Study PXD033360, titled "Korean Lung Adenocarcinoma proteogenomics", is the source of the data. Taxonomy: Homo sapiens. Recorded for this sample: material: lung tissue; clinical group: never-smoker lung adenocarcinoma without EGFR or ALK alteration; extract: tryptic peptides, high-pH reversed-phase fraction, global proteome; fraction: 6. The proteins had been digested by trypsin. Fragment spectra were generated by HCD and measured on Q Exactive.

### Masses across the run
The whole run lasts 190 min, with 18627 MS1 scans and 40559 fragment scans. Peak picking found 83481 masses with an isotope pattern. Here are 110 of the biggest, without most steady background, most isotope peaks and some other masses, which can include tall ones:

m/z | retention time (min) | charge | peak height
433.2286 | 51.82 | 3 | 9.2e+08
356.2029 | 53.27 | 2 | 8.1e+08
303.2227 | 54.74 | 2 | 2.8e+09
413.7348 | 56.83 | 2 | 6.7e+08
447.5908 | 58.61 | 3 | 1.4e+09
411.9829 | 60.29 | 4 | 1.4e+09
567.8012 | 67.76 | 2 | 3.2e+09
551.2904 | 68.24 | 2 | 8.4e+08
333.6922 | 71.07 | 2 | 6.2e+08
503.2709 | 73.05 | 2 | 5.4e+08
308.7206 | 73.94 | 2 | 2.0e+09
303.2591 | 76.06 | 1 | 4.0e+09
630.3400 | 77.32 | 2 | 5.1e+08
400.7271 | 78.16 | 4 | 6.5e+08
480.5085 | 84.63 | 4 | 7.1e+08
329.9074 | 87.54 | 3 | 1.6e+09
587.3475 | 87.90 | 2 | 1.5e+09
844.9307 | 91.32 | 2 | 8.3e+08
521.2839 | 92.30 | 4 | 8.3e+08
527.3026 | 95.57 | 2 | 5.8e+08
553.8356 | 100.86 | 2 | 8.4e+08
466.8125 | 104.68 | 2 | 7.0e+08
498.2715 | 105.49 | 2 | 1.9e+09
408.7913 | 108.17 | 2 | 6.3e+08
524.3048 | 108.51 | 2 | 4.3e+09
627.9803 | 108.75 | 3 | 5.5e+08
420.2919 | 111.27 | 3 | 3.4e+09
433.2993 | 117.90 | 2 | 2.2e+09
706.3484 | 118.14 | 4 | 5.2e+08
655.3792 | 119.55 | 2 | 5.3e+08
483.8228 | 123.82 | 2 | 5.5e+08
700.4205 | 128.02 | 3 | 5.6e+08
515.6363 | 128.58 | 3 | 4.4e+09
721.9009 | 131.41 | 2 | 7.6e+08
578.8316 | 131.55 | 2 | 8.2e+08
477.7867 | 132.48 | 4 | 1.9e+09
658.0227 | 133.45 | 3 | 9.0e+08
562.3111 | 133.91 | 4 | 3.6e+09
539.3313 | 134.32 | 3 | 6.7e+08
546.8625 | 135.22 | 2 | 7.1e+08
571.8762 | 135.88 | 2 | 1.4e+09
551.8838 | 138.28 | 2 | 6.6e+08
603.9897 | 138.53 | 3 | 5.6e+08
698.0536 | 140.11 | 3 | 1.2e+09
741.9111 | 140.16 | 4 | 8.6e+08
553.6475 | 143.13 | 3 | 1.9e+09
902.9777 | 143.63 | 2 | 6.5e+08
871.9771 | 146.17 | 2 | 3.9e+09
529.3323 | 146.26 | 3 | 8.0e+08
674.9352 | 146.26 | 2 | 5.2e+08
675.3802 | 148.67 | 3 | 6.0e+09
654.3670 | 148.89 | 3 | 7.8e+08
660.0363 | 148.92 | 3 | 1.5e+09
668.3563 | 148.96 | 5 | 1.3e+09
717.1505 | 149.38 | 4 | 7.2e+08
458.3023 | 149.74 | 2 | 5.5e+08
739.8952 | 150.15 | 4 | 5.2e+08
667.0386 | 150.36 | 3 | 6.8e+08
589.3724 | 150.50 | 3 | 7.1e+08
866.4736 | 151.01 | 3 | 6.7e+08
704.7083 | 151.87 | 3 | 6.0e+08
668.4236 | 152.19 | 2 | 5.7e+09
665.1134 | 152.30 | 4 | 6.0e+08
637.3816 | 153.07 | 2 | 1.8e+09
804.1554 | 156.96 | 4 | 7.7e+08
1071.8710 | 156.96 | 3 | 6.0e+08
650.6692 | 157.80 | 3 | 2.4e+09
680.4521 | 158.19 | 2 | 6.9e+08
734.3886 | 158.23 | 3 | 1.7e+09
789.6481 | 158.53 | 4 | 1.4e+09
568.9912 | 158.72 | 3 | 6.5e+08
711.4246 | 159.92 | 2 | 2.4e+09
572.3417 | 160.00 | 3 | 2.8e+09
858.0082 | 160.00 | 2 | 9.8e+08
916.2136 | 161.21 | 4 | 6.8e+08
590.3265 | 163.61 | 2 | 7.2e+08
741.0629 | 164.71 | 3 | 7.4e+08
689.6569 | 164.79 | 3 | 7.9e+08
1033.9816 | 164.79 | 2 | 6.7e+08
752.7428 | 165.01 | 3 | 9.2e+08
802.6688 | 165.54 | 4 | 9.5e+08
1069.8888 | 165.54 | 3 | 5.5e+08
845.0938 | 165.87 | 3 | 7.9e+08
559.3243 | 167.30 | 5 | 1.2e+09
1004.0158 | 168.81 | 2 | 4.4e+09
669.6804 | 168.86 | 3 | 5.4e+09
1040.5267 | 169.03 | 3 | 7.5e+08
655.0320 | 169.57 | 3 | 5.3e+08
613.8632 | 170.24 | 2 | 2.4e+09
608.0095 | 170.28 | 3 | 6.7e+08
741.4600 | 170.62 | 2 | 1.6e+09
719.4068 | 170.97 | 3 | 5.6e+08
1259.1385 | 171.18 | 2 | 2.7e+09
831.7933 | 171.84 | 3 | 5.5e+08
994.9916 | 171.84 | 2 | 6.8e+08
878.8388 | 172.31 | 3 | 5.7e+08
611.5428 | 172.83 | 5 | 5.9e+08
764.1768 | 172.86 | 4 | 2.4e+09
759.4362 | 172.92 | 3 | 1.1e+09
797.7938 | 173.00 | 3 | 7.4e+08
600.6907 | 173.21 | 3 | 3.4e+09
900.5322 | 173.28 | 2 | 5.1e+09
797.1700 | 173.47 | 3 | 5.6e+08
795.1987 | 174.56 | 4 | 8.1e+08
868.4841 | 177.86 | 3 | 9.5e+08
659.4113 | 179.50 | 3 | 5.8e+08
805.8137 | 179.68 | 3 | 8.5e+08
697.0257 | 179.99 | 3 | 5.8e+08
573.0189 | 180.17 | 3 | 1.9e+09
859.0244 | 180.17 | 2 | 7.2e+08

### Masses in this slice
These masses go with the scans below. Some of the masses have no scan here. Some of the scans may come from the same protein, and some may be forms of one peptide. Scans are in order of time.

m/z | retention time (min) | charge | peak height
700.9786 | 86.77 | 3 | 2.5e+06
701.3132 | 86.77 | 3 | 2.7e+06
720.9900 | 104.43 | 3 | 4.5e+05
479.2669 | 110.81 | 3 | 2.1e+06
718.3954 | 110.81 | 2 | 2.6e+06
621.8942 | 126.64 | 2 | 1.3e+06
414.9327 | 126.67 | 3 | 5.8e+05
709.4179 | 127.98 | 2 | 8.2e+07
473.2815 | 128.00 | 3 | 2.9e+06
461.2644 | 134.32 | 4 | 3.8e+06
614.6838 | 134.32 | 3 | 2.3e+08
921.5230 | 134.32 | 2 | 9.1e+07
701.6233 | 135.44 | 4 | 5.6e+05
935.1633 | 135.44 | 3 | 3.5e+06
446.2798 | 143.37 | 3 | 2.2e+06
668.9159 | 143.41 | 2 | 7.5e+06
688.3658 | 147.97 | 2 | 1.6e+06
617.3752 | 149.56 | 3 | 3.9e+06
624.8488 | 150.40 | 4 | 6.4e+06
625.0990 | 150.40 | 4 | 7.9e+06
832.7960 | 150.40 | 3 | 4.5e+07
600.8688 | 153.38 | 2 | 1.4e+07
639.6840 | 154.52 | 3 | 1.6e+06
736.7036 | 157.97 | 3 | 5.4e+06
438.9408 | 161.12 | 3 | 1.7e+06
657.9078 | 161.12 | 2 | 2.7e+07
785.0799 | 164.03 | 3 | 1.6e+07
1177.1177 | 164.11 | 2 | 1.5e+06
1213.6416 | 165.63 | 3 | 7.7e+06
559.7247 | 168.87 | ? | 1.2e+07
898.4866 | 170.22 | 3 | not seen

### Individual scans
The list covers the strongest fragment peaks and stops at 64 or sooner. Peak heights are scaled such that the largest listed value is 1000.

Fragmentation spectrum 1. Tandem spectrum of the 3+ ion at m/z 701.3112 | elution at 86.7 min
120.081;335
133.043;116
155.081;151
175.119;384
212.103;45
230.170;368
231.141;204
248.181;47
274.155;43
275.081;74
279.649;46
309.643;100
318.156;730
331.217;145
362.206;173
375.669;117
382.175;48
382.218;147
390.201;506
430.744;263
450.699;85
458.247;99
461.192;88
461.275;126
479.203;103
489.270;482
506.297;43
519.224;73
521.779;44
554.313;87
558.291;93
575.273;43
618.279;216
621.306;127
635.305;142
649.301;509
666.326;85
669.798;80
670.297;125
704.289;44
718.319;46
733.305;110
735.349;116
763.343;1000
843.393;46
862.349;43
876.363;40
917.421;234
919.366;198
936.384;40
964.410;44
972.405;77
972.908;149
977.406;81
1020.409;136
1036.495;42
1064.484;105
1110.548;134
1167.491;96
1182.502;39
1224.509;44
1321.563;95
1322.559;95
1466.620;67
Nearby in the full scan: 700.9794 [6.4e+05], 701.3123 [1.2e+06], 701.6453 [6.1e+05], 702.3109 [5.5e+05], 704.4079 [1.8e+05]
Suggested sequence: [+229.1629]-C[+57.0215]VC[+57.0215]NPGFTGEDC[+57.0215]GSRR as its M+1 isotope, 99%
Ions assigned:
imm F	120.08
imm C(cam)	133.04
internal PG	155.08
y1+	175.12
internal NP	212.10
whole tag	230.17
internal C[+57.0215]N	275.08
y5-NH3++	309.64
y5++	318.16
y2+	331.22
a1+	362.21
y6++	375.67
b1+	390.20
y4-NH3+	458.25
internal C[+57.0215]GSR	461.19
a2+	461.28
b2+	489.27
y9++	519.22
y5-NH3+	618.28
a3+	621.31
y5+	635.31
b3+	649.30
y12++	669.80
y12++ isotope	670.30
y6-NH3+	733.31
a4+	735.35
b4+	763.34
y7-NH3+	862.35
b6+	917.42
y8-NH3+	919.37
y9-NH3+	1020.41
a7+	1036.50
b7+	1064.48
y10-NH3+	1167.49
y11-NH3+	1224.51
y12-NH3+	1321.56
y12-NH3+ isotope	1322.56
b11+	1466.62

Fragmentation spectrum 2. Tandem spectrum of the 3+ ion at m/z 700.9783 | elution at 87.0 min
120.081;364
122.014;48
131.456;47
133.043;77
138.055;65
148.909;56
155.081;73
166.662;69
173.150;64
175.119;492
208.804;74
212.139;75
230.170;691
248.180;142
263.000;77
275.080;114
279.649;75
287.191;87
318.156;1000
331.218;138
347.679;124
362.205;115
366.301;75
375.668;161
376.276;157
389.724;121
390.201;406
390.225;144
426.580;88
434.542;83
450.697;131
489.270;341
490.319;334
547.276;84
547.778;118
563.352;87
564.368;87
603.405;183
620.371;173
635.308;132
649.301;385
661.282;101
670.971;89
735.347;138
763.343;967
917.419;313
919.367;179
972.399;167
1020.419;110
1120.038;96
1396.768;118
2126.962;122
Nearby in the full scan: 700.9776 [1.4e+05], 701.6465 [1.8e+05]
Suggested sequence: [+229.1629]-C[+57.0215]VC[+57.0215]NPGFTGEDC[+57.0215]GSRR, 99%
Ions assigned:
imm F	120.08
imm C(cam)	133.04
internal PG	155.08
y1+	175.12
whole tag	230.17
internal C[+57.0215]N	275.08
y5++	318.16
y2+	331.22
a1+	362.21
y6++	375.67
b1+	390.20
b2+	489.27
y5+	635.31
b3+	649.30
y12-NH3++	661.28
a4+	735.35
b4+	763.34
b6+	917.42
y8-NH3+	919.37
y9-NH3+	1020.42

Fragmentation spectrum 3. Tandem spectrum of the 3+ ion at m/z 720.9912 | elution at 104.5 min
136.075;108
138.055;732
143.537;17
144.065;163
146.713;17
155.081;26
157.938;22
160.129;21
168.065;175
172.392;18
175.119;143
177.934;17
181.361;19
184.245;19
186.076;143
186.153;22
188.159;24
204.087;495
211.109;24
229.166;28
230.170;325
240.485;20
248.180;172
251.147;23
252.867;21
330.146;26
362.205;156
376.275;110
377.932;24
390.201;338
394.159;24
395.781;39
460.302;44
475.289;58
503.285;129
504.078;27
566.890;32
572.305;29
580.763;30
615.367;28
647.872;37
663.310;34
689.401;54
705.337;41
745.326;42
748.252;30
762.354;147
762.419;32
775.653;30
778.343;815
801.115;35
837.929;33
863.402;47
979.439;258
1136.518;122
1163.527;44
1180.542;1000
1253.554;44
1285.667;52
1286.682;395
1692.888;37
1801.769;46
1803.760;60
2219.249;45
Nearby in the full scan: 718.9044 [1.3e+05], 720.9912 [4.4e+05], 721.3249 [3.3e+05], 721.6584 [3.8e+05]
Suggested sequence: [+229.1629]-C[+57.0215]LC[+57.0215]DPGYTGPTC[+57.0215]ATR with O-linked sugar of composition HexNAc1 (+203.079 Da); the site is not settled, 90%
Ions assigned:
imm Y	136.08
HexNAc fragment oxonium	138.06
HexNAc fragment oxonium	144.07
internal PG	155.08
HexNAc-2H2O oxonium	168.07
y1+	175.12
HexNAc-H2O oxonium	186.08
HexNAc oxonium	204.09
whole tag	230.17
a1+	362.21
b1+	390.20
a2+	475.29
b2+	503.29
b3+	663.31
y6+	705.34
y7-NH3+	745.33
y7+	762.35
b4+	778.34
y8+	863.40
Y0++	979.44
y11+	1180.54
b9+	1253.55

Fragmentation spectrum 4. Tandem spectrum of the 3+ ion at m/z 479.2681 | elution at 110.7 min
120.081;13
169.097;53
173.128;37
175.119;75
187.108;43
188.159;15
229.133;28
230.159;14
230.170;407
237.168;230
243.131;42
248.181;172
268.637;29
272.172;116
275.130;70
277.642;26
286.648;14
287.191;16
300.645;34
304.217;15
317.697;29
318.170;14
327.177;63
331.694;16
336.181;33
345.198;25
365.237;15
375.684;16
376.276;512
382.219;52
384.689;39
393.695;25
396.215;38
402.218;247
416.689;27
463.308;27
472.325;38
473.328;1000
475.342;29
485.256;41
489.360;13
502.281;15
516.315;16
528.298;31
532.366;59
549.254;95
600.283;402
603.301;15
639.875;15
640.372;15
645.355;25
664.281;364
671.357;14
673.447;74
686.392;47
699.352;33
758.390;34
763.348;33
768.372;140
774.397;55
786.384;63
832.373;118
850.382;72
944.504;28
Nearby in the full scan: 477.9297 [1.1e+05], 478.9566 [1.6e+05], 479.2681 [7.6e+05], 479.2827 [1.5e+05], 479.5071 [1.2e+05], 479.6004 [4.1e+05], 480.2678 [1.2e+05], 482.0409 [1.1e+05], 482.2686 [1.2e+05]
Suggested sequence: [+229.1629]-GDM[+15.9949]DVSLPK[+229.1629], 99%
Ions assigned:
internal VS-H2O	169.10
internal VS	187.11
whole tag	230.17
y2++	237.17
b1+	287.19
y1+	376.28
b2+	402.22
y2+	473.33
b3-CH4SO+	485.26
b3+	549.25
b4-CH4SO+	600.28
b4+	664.28
y4+	673.45
b5-CH4SO+	699.35
b5+	763.35
b6-CH4SO+	786.38
b6-H2O+	832.37
b6+	850.38

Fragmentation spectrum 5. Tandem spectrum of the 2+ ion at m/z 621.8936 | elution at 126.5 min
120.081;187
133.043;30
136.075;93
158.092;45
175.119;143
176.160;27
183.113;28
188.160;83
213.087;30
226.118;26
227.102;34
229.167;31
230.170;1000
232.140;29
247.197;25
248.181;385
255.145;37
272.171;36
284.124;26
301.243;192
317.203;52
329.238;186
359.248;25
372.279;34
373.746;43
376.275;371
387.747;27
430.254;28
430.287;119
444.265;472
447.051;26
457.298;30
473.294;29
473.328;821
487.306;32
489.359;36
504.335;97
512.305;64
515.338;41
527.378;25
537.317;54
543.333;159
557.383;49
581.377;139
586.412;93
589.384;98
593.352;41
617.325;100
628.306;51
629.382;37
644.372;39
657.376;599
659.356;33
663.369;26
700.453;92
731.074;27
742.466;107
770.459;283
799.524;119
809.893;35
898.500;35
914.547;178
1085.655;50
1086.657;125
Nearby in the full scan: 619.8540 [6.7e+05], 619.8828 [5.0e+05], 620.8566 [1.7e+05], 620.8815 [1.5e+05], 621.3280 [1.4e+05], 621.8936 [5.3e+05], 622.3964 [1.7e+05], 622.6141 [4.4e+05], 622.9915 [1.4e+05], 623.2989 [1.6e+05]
Suggested sequence: [+229.1629]-VDVNLPK[+229.1629], 99%
Ions assigned:
whole tag	230.17
a1+	301.24
b1+	329.24
y1-NH3+	359.25
y1+	376.28
b2+	444.27
y2+	473.33
a3+	515.34
b3+	543.33
y3+	586.41
a4+	629.38
b4+	657.38
y4+	700.45
a5+	742.47
b5+	770.46
y5+	799.52
y6+	914.55

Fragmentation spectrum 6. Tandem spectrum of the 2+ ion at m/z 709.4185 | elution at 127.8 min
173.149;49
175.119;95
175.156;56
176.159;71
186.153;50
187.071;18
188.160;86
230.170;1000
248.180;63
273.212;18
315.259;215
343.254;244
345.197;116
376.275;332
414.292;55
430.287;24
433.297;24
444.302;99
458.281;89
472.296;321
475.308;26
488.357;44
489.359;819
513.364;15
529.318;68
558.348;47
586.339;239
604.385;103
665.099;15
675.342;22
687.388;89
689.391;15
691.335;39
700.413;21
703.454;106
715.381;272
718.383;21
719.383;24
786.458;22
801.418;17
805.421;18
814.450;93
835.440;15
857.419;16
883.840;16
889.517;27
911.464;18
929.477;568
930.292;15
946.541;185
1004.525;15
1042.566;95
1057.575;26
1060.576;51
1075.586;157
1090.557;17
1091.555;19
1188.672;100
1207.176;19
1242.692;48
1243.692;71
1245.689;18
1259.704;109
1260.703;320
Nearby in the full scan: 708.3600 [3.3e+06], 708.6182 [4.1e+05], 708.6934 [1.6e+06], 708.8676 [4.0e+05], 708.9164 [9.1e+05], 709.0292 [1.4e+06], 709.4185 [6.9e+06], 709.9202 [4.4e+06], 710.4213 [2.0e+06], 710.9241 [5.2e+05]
Suggested sequence: [+229.1629]-LEGGEVDLK[+229.1629], 99%
Ions assigned:
internal EG	187.07
whole tag	230.17
a1+	315.26
b1+	343.25
y1+	376.28
a2+	444.30
b2+	472.30
y2+	489.36
b3+	529.32
a4+	558.35
b4+	586.34
y3+	604.39
a5+	687.39
precursor-H2O++	700.41
y4+	703.45
b5+	715.38
a6+	786.46
b6+	814.45
y6+	889.52
b7-H2O+	911.46
b7+	929.48
y7+	946.54
b8+	1042.57
y8-H2O+	1057.58
y8+	1075.59

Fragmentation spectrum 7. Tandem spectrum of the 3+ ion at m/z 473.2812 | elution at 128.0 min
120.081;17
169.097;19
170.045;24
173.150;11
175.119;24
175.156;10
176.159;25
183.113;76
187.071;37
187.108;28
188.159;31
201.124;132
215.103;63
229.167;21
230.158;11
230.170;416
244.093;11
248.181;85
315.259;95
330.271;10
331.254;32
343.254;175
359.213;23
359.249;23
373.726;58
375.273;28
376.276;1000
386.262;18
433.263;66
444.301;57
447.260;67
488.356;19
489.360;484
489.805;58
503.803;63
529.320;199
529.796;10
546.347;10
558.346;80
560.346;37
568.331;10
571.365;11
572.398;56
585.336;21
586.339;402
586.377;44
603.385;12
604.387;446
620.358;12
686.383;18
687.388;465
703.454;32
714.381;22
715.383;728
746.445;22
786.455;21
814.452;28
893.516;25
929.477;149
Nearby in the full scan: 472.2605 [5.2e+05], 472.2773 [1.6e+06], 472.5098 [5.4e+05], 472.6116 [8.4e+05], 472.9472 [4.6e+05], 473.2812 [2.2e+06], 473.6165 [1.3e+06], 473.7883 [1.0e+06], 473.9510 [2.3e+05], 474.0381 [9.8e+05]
The same neutral mass as scan 6, at another charge and at about the same time. The peaks in common include that scan's b4+, b5+, b6+, b7+, y1+, y2+, y3+ and y4+.
Suggested sequence: [+229.1629]-LEGGEVDLK[+229.1629], 99%
Ions assigned:
internal EG	187.07
internal VD-CO	187.11
internal VD	215.10
whole tag	230.17
internal EGG	244.09
a1+	315.26
b1+	343.25
y1-NH3+	359.25
y1+	376.28
a2+	444.30
y2+	489.36
b3+	529.32
a4+	558.35
b4-H2O+	568.33
b4+	586.34
y3-H2O+	586.38
y3+	604.39
a5+	687.39
y4+	703.45
b5+	715.38
a6+	786.46
b6+	814.45
b7+	929.48

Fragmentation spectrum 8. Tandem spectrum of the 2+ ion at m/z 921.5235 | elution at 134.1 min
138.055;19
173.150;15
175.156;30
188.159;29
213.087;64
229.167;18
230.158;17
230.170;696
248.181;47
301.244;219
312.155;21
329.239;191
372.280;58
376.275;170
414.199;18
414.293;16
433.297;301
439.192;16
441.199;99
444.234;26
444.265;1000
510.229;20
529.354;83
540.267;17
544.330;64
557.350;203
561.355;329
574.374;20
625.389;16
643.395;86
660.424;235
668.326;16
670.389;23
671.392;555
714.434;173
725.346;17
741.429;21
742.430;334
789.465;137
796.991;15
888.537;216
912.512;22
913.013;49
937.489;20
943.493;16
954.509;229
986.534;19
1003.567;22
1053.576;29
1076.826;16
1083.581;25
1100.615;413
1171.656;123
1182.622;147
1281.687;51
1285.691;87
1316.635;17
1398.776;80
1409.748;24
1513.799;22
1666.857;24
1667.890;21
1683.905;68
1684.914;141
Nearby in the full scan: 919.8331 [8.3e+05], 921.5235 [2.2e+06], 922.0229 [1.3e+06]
Suggested sequence: [+229.1629]-VDINAPDVEVQGK[+229.1629], 99%
Ions assigned:
internal PD	213.09
whole tag	230.17
a1+	301.24
internal PDV	312.16
b1+	329.24
y1+	376.28
internal DINA	414.20
y2+	433.30
internal PDVE	441.20
b2+	444.27
a3+	529.35
internal PDVEV	540.27
y3-NH3+	544.33
b3+	557.35
y3+	561.36
y4-NH3+	643.40
y4+	660.42
internal PDVEVQ	668.33
b4+	671.39
a5+	714.43
b5+	742.43
y5+	789.47
y6+	888.54
precursor-H2O++	912.51
precursor-NH3++	913.01
b7-NH3+	937.49
b7+	954.51
y7-NH3+	986.53
y7+	1003.57
b8+	1053.58
y8-NH3+	1083.58
y8+	1100.62
y9+	1171.66
b9+	1182.62
b10+	1281.69
y10+	1285.69
y11+	1398.78
b11+	1409.75
y12+	1513.80

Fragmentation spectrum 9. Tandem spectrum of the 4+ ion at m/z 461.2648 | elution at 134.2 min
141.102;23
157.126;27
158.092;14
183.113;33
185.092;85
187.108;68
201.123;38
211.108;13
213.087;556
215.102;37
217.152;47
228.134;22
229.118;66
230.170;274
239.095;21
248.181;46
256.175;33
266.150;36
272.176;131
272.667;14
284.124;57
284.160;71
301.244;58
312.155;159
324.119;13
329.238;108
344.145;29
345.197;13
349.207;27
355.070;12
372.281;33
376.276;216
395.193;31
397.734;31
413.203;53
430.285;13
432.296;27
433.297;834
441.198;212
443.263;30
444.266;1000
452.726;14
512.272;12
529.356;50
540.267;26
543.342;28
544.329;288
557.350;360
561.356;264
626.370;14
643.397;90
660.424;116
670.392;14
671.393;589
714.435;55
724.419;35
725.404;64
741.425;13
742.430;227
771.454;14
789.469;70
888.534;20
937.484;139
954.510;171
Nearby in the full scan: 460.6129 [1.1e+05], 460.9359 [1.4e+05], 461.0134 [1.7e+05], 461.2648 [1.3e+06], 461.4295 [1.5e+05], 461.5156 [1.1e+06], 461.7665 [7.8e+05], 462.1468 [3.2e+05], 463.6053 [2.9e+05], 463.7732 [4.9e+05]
The same neutral mass as scan 8, at another charge and at about the same time. The peaks in common include that scan's b5+, b7+, y1+, y2+, y3+, y4+, y5+ and y6+.
Suggested sequence: [+229.1629]-VDINAPDVEVQGK[+229.1629], 99%
Ions assigned:
internal PD-CO	185.09
internal DV-CO	187.11
internal DI-CO	201.12
internal PD	213.09
internal DV	215.10
y2++	217.15
internal IN	228.13
internal DI	229.12
whole tag	230.17
y3-NH3++	272.67
internal APD	284.12
a1+	301.24
internal PDV	312.16
b1+	329.24
internal DVE	344.15
y1+	376.28
y2+	433.30
internal PDVE	441.20
b2+	444.27
a3+	529.36
internal PDVEV	540.27
y3-H2O+	543.34
y3-NH3+	544.33
b3+	557.35
y3+	561.36
y4-NH3+	643.40
y4+	660.42
b4+	671.39
a5+	714.44
b5-H2O+	724.42
b5-NH3+	725.40
b5+	742.43
y5-H2O+	771.45
y5+	789.47
y6+	888.53
b7-NH3+	937.48
b7+	954.51

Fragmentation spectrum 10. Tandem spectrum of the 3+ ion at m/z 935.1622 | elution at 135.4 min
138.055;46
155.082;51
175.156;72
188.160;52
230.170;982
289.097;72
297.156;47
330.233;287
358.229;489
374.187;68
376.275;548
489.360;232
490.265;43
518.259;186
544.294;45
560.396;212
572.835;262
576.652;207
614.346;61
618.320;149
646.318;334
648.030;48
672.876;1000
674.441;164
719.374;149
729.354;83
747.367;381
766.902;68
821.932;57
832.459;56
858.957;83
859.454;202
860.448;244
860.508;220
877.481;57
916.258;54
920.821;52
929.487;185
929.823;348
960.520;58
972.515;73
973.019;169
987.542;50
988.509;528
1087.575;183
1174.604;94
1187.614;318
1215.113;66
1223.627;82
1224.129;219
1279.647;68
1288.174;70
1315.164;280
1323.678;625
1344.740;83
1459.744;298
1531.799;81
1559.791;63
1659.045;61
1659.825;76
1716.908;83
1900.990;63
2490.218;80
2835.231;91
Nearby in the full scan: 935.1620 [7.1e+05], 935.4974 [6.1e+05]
Suggested sequence: [+229.1629]-QC[+57.0215]QTLQVSVADAEQRGENALK[+229.1629], 99%
Ions assigned:
whole tag	230.17
internal C[+57.0215]Q	289.10
a1+	330.23
b1+	358.23
y1+	376.28
y2+	489.36
a2+	490.27
b2+	518.26
y3+	560.40
y8++	572.84
a3+	618.32
b3+	646.32
y10++	672.88
y4+	674.44
a4+	719.37
b4-H2O+	729.35
b4+	747.37
a5+	832.46
y14++	858.96
b5+	860.45
y6+	860.51
precursor-NH3+++	929.49
precursor-NH3+++ isotope	929.82
a6+	960.52
y16++	972.52
b6+	988.51
b7+	1087.58
b8+	1174.60
y20-NH3++	1215.11
y20++	1223.63
y20++ isotope	1224.13
b11+	1459.74
b13+	1659.83
y14+	1716.91

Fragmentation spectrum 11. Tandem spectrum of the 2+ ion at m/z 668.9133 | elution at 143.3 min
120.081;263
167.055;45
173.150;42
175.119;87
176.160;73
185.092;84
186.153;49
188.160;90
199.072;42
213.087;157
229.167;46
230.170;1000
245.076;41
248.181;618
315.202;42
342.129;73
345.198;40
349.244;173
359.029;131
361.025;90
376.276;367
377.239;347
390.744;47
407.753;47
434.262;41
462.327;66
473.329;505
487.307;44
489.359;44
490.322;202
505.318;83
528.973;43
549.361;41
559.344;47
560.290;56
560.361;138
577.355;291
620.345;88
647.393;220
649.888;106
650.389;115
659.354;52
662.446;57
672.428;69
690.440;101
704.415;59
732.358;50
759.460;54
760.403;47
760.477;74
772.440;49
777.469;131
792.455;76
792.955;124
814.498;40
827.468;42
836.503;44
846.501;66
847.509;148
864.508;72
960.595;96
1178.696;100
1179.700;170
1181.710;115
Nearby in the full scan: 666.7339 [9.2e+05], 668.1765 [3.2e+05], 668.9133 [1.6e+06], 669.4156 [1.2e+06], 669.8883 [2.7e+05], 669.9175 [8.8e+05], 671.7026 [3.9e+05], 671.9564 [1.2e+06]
Suggested sequence: [+229.1629]-FLSISSPK[+229.1629], 99%
Ions assigned:
imm F	120.08
internal SP	185.09
whole tag	230.17
a1+	349.24
y1+	376.28
b1+	377.24
a2+	462.33
y2+	473.33
b2+	490.32
a3+	549.36
b3-H2O+	559.34
y3+	560.36
b3+	577.36
y4+	647.39
a4+	662.45
b4-H2O+	672.43
b4+	690.44
b5-H2O+	759.46
y5+	760.48
b5+	777.47
a6+	836.50
y6+	847.51
b6+	864.51
y7+	960.60

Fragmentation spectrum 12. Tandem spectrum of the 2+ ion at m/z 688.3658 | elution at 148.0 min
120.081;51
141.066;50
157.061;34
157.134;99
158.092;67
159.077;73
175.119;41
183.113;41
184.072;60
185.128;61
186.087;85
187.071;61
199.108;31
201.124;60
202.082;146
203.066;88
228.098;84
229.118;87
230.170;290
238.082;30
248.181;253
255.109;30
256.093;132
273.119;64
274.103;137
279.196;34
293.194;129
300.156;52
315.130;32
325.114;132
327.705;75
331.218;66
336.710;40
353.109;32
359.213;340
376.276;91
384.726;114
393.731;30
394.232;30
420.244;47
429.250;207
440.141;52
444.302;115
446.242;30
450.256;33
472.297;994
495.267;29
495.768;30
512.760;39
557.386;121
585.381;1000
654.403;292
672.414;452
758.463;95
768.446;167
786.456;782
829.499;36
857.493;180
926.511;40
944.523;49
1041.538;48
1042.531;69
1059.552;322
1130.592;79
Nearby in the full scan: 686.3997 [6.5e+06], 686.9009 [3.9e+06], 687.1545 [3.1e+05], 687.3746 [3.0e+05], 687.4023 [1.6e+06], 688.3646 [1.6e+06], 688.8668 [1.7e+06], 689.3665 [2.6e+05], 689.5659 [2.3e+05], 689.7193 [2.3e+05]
Suggested sequence: [+229.1629]-ELLSNSEQLN, 95%
Ions assigned:
internal LS-H2O	183.11
internal SN-H2O	184.07
internal LS	201.12
internal SN	202.08
y2-NH3+	229.12
whole tag	230.17
a1+	331.22
b1+	359.21
a2+	444.30
b2+	472.30
a3+	557.39
b3+	585.38
b4-H2O+	654.40
b4+	672.41
a5+	758.46
b5-H2O+	768.45
b5+	786.46
b8+	1130.59

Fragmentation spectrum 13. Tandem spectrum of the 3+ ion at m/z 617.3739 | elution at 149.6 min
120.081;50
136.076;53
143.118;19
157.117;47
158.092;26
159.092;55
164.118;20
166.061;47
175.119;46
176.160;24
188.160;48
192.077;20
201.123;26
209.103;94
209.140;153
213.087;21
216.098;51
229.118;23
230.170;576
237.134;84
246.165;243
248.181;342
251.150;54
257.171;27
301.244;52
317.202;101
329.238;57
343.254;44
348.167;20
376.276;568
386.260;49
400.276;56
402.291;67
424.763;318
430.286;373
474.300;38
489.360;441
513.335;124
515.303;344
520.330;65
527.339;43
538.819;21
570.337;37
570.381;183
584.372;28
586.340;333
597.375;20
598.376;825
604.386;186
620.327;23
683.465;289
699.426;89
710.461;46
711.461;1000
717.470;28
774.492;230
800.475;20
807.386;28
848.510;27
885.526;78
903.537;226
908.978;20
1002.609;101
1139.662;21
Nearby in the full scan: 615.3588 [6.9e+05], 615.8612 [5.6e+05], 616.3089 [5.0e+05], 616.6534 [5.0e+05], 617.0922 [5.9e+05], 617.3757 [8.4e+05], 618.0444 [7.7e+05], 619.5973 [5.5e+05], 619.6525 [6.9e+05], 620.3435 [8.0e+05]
Suggested sequence: [+229.1629]-SLPAIHVEGLDIK[+229.1629], 99%
Ions assigned:
internal VE-CO	201.12
internal HV-CO	209.14
internal VE	229.12
whole tag	230.17
internal HV	237.13
internal IH	251.15
b1+	317.20
y1+	376.28
a2+	402.29
b6++	424.76
b2+	430.29
b7++	474.30
y2+	489.36
b3+	527.34
b8++	538.82
y8++	570.34
a4+	570.38
b4+	598.38
y3+	604.39
a5+	683.47
b5+	711.46
y4+	717.47
y5+	774.49
y6-H2O+	885.53
y6+	903.54
y7+	1002.61
y8+	1139.66

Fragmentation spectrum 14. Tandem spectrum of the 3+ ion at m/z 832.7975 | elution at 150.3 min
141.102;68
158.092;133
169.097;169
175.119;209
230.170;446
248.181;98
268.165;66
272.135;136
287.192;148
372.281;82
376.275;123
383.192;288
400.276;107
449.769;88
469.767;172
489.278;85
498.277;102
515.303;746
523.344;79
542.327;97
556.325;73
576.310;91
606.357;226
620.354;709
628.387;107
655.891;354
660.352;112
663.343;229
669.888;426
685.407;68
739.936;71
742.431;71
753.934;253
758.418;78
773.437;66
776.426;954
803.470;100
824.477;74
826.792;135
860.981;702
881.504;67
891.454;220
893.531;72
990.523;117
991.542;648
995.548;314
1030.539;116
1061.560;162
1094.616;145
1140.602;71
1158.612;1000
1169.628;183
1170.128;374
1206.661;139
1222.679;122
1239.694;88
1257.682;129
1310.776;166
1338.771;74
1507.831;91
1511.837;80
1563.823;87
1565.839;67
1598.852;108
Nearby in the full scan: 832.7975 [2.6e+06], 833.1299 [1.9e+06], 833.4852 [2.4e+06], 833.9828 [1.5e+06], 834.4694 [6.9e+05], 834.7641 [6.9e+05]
Suggested sequence: [+229.1629]-GLDLGGRGGVQVPAVDISSSLGGR, 99%
Ions assigned:
internal PA-CO	141.10
y1-NH3+	158.09
internal PA	169.10
y1+	175.12
whole tag	230.17
internal VPA	268.17
y3-NH3+	272.14
b1+	287.19
a2+	372.28
internal PAVD	383.19
b2+	400.28
b7++	449.77
b8-NH3++	469.77
y5+	489.28
b9-NH3++	498.28
b3+	515.30
b10++	556.33
y6+	576.31
b11++	620.35
b4+	628.39
y7+	663.34
b12++	669.89
b5+	685.41
b6+	742.43
b14++	753.93
y8-H2O+	758.42
y8+	776.43
b15++	803.47
precursor-H2O+++	826.79
b16++	860.98
b7-NH3+	881.50
y9+	891.45
y10+	990.52
y21++	991.54
b9-NH3+	995.55
y11+	1061.56
b10-NH3+	1094.62
y12-H2O+	1140.60
y12+	1158.61
b11-NH3+	1222.68
b11+	1239.69
y13+	1257.68
a12+	1310.78
b12+	1338.77
y17+	1598.85

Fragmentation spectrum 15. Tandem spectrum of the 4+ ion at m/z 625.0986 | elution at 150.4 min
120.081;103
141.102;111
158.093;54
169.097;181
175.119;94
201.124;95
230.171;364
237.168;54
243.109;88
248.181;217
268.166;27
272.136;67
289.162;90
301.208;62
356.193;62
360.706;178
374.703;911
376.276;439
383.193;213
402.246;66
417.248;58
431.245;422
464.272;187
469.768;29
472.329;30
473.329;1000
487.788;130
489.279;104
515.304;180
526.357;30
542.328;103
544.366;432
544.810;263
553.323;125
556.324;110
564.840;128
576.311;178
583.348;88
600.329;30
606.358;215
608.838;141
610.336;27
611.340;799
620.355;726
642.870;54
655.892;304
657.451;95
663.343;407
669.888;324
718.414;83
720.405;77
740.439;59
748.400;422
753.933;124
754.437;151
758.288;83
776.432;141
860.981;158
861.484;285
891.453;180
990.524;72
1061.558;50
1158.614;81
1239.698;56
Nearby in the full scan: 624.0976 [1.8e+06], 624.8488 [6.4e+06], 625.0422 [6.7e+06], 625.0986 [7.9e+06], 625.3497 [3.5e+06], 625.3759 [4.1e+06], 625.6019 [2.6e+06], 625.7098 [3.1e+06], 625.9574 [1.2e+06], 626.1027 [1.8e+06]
Suggested sequence: [+229.1629]-GLDLGGRGGVQVPAVDISSSLGGR as its M+1 isotope, 99%
Ions assigned:
y1-NH3+	158.09
y1+	175.12
whole tag	230.17
internal VPA	268.17
y3-NH3+	272.14
y3+	289.16
internal PAVD	383.19
y4+	402.25
b8-NH3++	469.77
y5+	489.28
b3+	515.30
b10++	556.32
y6+	576.31
b11++	620.36
y7+	663.34
b12++	669.89
b13++	718.41
b14++	753.93
b14++ isotope	754.44
y8+	776.43
b16++	860.98
b16++ isotope	861.48
y9+	891.45
y10+	990.52
y11+	1061.56
y12+	1158.61
b11+	1239.70

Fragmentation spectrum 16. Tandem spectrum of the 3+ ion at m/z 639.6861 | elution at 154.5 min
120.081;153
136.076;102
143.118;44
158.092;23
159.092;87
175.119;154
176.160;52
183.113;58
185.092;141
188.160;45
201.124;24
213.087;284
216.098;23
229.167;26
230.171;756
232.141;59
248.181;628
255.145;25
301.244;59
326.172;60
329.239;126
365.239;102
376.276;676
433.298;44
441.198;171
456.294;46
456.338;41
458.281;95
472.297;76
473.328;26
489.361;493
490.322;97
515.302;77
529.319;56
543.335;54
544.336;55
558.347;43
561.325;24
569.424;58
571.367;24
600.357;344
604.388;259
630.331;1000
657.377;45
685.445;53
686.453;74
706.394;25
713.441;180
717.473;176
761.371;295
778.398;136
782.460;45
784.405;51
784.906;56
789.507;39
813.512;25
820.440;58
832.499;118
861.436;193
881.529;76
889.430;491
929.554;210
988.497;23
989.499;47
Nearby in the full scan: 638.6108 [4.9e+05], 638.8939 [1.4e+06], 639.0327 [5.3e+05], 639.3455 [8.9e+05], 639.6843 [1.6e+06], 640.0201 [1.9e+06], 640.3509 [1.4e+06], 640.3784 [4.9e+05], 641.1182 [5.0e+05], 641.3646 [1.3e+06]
Suggested sequence: [+229.1629]-VEGDMQVPDLDIK[+229.1629], 99%
Ions assigned:
internal PD-CO	185.09
internal PD	213.09
whole tag	230.17
a1+	301.24
internal PDL	326.17
b1+	329.24
y1+	376.28
internal PDLD	441.20
b2+	458.28
y2+	489.36
b3+	515.30
y3+	604.39
b4+	630.33
y4+	717.47
b5+	761.37
y5+	832.50
a6+	861.44
b6+	889.43
y6+	929.55
b7+	988.50

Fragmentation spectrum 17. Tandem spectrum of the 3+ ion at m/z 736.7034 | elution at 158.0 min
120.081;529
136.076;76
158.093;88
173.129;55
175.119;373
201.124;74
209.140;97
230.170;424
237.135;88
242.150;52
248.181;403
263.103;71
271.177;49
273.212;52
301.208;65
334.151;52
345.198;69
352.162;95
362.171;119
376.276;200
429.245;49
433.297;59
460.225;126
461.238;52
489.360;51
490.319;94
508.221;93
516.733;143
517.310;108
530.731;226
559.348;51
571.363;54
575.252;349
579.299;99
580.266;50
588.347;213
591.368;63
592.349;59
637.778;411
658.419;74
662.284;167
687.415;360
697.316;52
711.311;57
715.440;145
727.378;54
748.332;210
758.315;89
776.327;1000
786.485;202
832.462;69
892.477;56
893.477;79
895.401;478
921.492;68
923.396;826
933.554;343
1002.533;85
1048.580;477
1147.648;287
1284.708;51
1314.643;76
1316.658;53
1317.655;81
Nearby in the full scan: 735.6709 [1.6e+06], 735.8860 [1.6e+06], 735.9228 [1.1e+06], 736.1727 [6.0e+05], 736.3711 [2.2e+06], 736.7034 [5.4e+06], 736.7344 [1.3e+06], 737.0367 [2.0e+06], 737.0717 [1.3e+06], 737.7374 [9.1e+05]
Suggested sequence: [+229.1629]-DDDSNFHVDFVVAAASLR as its M+1 isotope, 99%
Ions assigned:
imm F	120.08
y1-NH3+	158.09
internal SL-CO	173.13
y1+	175.12
internal SL	201.12
internal HV-CO	209.14
whole tag	230.17
internal HV	237.14
internal VAA	242.15
internal DF	263.10
y2-NH3+	271.18
b1+	345.20
internal HVD	352.16
internal VDF	362.17
y4-NH3+	429.25
b2+	460.23
internal VDFV	461.24
y5+	517.31
b7++	530.73
b3+	575.25
b8++	580.27
y6+	588.35
b9++	637.78
b4+	662.28
y7+	687.42
b10++	711.31
a5+	748.33
b5-H2O+	758.32
b5+	776.33
y8+	786.49
a6+	895.40
b6+	923.40
y9+	933.55
y10+	1048.58
y11+	1147.65
y12+	1284.71

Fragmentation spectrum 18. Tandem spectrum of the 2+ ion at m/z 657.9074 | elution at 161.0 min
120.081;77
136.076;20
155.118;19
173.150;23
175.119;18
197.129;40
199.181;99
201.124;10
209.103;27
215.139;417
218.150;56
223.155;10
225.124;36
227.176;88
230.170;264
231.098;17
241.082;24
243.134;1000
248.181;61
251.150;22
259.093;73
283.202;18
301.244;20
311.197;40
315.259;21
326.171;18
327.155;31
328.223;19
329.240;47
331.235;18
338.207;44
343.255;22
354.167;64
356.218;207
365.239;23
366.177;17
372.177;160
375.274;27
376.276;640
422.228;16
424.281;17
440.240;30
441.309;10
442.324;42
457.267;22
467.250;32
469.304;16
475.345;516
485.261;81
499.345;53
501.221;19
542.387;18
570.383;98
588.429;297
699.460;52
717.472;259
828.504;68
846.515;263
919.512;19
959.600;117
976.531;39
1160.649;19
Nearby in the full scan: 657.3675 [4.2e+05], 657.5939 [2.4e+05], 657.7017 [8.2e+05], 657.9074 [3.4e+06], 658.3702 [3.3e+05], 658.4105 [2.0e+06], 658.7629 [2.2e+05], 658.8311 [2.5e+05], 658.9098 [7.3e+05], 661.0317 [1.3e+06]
Suggested sequence: LEILEELVK[+229.1629], 99%
Ions assigned:
internal IL-CO	199.18
a2+	215.14
b2-H2O+	225.12
internal IL	227.18
whole tag	230.17
internal EE-CO	231.10
internal EE-H2O	241.08
b2+	243.13
internal EE	259.09
a3+	328.22
b3-H2O+	338.21
internal LEE-H2O	354.17
b3+	356.22
internal LEE	372.18
y1+	376.28
a4+	441.31
b4+	469.30
y2+	475.35
internal EILE	485.26
y3+	588.43
y4-H2O+	699.46
y4+	717.47
y5-H2O+	828.50
y5+	846.52
y6+	959.60

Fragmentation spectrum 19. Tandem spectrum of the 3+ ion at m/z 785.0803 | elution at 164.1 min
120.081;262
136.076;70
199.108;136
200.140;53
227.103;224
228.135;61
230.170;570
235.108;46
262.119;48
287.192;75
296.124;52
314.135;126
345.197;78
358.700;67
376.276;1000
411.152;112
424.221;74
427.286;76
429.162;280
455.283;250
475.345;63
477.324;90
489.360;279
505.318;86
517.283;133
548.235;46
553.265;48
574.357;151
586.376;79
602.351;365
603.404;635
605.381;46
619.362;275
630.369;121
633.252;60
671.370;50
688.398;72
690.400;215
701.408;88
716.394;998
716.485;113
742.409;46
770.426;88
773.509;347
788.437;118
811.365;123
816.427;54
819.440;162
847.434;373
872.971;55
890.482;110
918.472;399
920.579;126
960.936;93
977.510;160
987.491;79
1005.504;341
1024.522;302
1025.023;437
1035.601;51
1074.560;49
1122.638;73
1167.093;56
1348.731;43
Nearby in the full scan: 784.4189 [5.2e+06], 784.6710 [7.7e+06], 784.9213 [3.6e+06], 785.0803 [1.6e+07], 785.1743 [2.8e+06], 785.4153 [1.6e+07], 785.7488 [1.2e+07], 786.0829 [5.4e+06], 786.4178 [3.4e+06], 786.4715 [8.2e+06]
Suggested sequence: [+229.1629]-GPAFNMASPESDFGINLK[+229.1629], 99%
Ions assigned:
imm F	120.08
internal PE-CO	199.11
internal IN-CO	200.14
internal PE	227.10
internal IN	228.14
whole tag	230.17
internal FN	262.12
b1+	287.19
internal SPE-H2O	296.12
internal SPE	314.14
y1+	376.28
a3+	427.29
internal PESD	429.16
b3+	455.28
y2+	489.36
a4+	574.36
y3-NH3+	586.38
b4+	602.35
y3+	603.40
internal PESDFG	633.25
a5+	688.40
b5+	716.39
y4+	716.49
y5+	773.51
a6+	819.44
b6+	847.43
a7+	890.48
b7+	918.47
y6+	920.58
a8+	977.51
b8-H2O+	987.49
b8+	1005.50
y17-H2O++	1025.02
y7+	1035.60
y8+	1122.64
y10+	1348.73

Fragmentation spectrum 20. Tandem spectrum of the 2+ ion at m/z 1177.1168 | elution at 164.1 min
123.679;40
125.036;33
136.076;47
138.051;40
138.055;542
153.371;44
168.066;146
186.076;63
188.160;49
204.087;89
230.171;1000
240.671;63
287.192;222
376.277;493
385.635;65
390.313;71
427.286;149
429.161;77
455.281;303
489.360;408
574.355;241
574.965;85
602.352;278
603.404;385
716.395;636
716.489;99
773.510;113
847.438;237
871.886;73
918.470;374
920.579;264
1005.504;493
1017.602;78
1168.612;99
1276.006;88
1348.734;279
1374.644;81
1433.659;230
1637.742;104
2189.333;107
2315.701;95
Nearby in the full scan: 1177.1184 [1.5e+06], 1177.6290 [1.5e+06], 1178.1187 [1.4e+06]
The same neutral mass as scan 19, in a different charge state and at about the same time. Shared peaks include scan 19's b8+, y1+, y2+, y3+, y4+, y5+, y6+ and y10+.
Suggested sequence: [+229.1629]-GPAFNMASPESDFGINLK[+229.1629], 99%
Ions assigned:
whole tag	230.17
b1+	287.19
y1+	376.28
a3+	427.29
internal PESD	429.16
b3+	455.28
y2+	489.36
a4+	574.36
b4+	602.35
y3+	603.40
b5+	716.40
y4+	716.49
y5+	773.51
b6+	847.44
b7+	918.47
y6+	920.58
b8+	1005.50
y7-H2O+	1017.60
precursor-NH3++	1168.61
y10+	1348.73
b12+	1433.66
b14+	1637.74

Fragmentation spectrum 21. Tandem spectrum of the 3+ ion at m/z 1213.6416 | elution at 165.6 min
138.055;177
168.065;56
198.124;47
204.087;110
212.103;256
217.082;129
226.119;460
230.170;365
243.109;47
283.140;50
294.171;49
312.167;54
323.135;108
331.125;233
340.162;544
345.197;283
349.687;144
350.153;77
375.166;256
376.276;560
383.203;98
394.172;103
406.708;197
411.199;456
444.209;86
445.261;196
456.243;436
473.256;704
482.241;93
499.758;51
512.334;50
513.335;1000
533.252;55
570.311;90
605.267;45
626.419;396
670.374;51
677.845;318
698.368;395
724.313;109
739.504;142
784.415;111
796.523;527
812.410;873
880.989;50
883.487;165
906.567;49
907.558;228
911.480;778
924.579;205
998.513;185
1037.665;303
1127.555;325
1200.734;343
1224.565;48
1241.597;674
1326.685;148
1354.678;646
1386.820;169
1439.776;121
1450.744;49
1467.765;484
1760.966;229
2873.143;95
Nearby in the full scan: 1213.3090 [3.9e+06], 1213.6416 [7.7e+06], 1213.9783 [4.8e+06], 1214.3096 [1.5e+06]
Suggested sequence: [+229.1629]-DQPQNVSENLLPQNAPNYWYLQGLIHK[+229.1629] as its M+1 isotope, 80% / [+229.1629]-DQPQNVSENLLPQN[+0.9840]APNYWYLQGLIHK[+229.1629], 15%
Either deamidation, or the instrument picked a heavier isotope.
Ions assigned, taking the likeliest candidate:
internal QP-CO	198.12
internal PN	212.10
internal SE	217.08
internal QP	226.12
whole tag	230.17
internal QN	243.11
internal NAP	283.14
internal SEN	331.13
internal PQN	340.16
b1+	345.20
internal YW	350.15
internal PNY	375.17
y1+	376.28
internal PQNA	411.20
internal SENL	444.21
a2+	445.26
b2+	473.26
y2+	513.34
b3+	570.31
y3+	626.42
a4+	670.37
b4+	698.37
internal PNYWY	724.31
y4+	739.50
a5+	784.42
y5+	796.52
b5+	812.41
y12++	880.99
a6+	883.49
y6-NH3+	907.56
b6+	911.48
y6+	924.58
b7+	998.51
y7+	1037.67
b8+	1127.56
y8+	1200.73
b9-NH3+	1224.57
b9+	1241.60
a10+	1326.69
b10+	1354.68
y9+	1386.82
a11+	1439.78
b11-NH3+	1450.74
b11+	1467.77
y12+	1760.97

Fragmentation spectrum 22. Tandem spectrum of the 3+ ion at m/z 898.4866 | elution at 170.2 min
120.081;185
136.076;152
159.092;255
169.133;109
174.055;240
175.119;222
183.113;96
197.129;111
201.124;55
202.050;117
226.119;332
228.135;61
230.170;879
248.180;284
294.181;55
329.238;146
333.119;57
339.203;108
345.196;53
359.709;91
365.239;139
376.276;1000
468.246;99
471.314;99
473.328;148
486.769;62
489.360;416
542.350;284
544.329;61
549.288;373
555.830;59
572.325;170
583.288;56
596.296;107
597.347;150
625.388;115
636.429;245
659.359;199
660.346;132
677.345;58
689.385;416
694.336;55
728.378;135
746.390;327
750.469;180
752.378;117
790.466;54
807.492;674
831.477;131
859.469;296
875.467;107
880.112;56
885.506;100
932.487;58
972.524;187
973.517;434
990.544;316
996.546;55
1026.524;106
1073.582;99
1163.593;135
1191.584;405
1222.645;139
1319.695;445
Suggested sequence: [+229.1629]-LQAM[+15.9949]WGQSLLPPVSTSFTTGGLR as its M+1 isotope, 90%
Ions assigned:
imm F	120.08
imm W	159.09
y1+	175.12
whole tag	230.17
b2+	471.31
b3+	542.35
b4-CH4SO+	625.39
y13++	660.35
b4+	689.39
b5+	875.47
b6+	932.49
b7-CH4SO+	996.55
y10+	1026.52
y12+	1222.65
y13+	1319.70

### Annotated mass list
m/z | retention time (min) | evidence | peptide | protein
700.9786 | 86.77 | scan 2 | [+229.1629]-C[+57.0215]VC[+57.0215]NPGFTGEDC[+57.0215]GSRR | TNXB
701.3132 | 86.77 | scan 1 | [+229.1629]-C[+57.0215]VC[+57.0215]NPGFTGEDC[+57.0215]GSRR as its M+1 isotope | TNXB
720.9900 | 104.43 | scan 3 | [+229.1629]-C[+57.0215]LC[+57.0215]DPGYTGPTC[+57.0215]ATR plus O-linked sugar of composition HexNAc1 (+203.079 Da), site not determined | TNXB
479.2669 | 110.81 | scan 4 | [+229.1629]-GDM[+15.9949]DVSLPK[+229.1629] | AHNAK
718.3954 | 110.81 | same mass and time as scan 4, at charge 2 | [+229.1629]-GDM[+15.9949]DVSLPK[+229.1629] | AHNAK
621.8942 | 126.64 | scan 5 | [+229.1629]-VDVNLPK[+229.1629] | AHNAK
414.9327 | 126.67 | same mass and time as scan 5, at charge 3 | [+229.1629]-VDVNLPK[+229.1629] | AHNAK
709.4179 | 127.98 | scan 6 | [+229.1629]-LEGGEVDLK[+229.1629] | AHNAK
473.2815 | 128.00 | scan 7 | [+229.1629]-LEGGEVDLK[+229.1629] | AHNAK
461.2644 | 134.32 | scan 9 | [+229.1629]-VDINAPDVEVQGK[+229.1629] | AHNAK
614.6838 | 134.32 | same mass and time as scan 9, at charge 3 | [+229.1629]-VDINAPDVEVQGK[+229.1629] | AHNAK
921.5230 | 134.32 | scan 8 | [+229.1629]-VDINAPDVEVQGK[+229.1629] | AHNAK
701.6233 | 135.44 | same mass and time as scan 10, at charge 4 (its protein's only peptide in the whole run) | [+229.1629]-QC[+57.0215]QTLQVSVADAEQRGENALK[+229.1629] | KRT4 (or a close relative), a contaminant (rests on one peptide)
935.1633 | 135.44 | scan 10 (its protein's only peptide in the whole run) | [+229.1629]-QC[+57.0215]QTLQVSVADAEQRGENALK[+229.1629] | KRT4 (or a close relative), a contaminant (rests on one peptide)
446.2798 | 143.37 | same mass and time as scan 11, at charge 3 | [+229.1629]-FLSISSPK[+229.1629] | AHNAK
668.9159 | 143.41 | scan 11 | [+229.1629]-FLSISSPK[+229.1629] | AHNAK
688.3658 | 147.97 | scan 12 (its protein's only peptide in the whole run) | [+229.1629]-ELLSNSEQLN | IFIT3 (rests on one peptide)
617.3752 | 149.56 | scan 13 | [+229.1629]-SLPAIHVEGLDIK[+229.1629] | AHNAK
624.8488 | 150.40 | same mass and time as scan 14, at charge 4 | [+229.1629]-GLDLGGRGGVQVPAVDISSSLGGR | AHNAK
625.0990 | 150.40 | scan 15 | [+229.1629]-GLDLGGRGGVQVPAVDISSSLGGR as its M+1 isotope | AHNAK
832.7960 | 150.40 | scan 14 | [+229.1629]-GLDLGGRGGVQVPAVDISSSLGGR | AHNAK
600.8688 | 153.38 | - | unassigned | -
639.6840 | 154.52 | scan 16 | [+229.1629]-VEGDMQVPDLDIK[+229.1629] | AHNAK
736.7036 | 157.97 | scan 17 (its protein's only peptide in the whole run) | [+229.1629]-DDDSNFHVDFVVAAASLR as its M+1 isotope | UBA7 (rests on one peptide)
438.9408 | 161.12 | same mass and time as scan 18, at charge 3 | LEILEELVK[+229.1629] | TNXB
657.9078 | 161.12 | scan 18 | LEILEELVK[+229.1629] | TNXB
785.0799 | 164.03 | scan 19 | [+229.1629]-GPAFNMASPESDFGINLK[+229.1629] | AHNAK
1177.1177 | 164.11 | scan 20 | [+229.1629]-GPAFNMASPESDFGINLK[+229.1629] | AHNAK
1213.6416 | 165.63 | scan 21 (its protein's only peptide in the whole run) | [+229.1629]-DQPQNVSENLLPQNAPNYWYLQGLIHK[+229.1629] as its M+1 isotope (uncertain) | IFIT3 (rests on one peptide)
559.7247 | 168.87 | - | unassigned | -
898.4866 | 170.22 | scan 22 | [+229.1629]-LQAM[+15.9949]WGQSLLPPVSTSFTTGGLR as its M+1 isotope | TNXB

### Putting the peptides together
- Scans 1, 2, 3, 18 and 22: 4 peptides of Tenascin-X (TNXB, P22105). These scans cover residues 107-115, 512-527, 636-650 and 4001-4023 of its 4244 residues.
- Scans 4, 5, 6, 7, 8, 9, 11, 13, 14, 15, 16, 19 and 20: 9 peptides of Neuroblast differentiation-associated protein AHNAK (AHNAK, Q09666). These scans cover residues 264-287, 769-775, 3107-3115, 3385-3397, 3407-3414, 3898-3910, 4937-4945, 5125-5137 and 5545-5562 of its 5890 residues.
- Scans 12 and 21: 2 peptides of Interferon-induced protein with tetratricopeptide repeats 3 (IFIT3, O14879). These scans cover residues 400-426 and 481-490 of its 490 residues.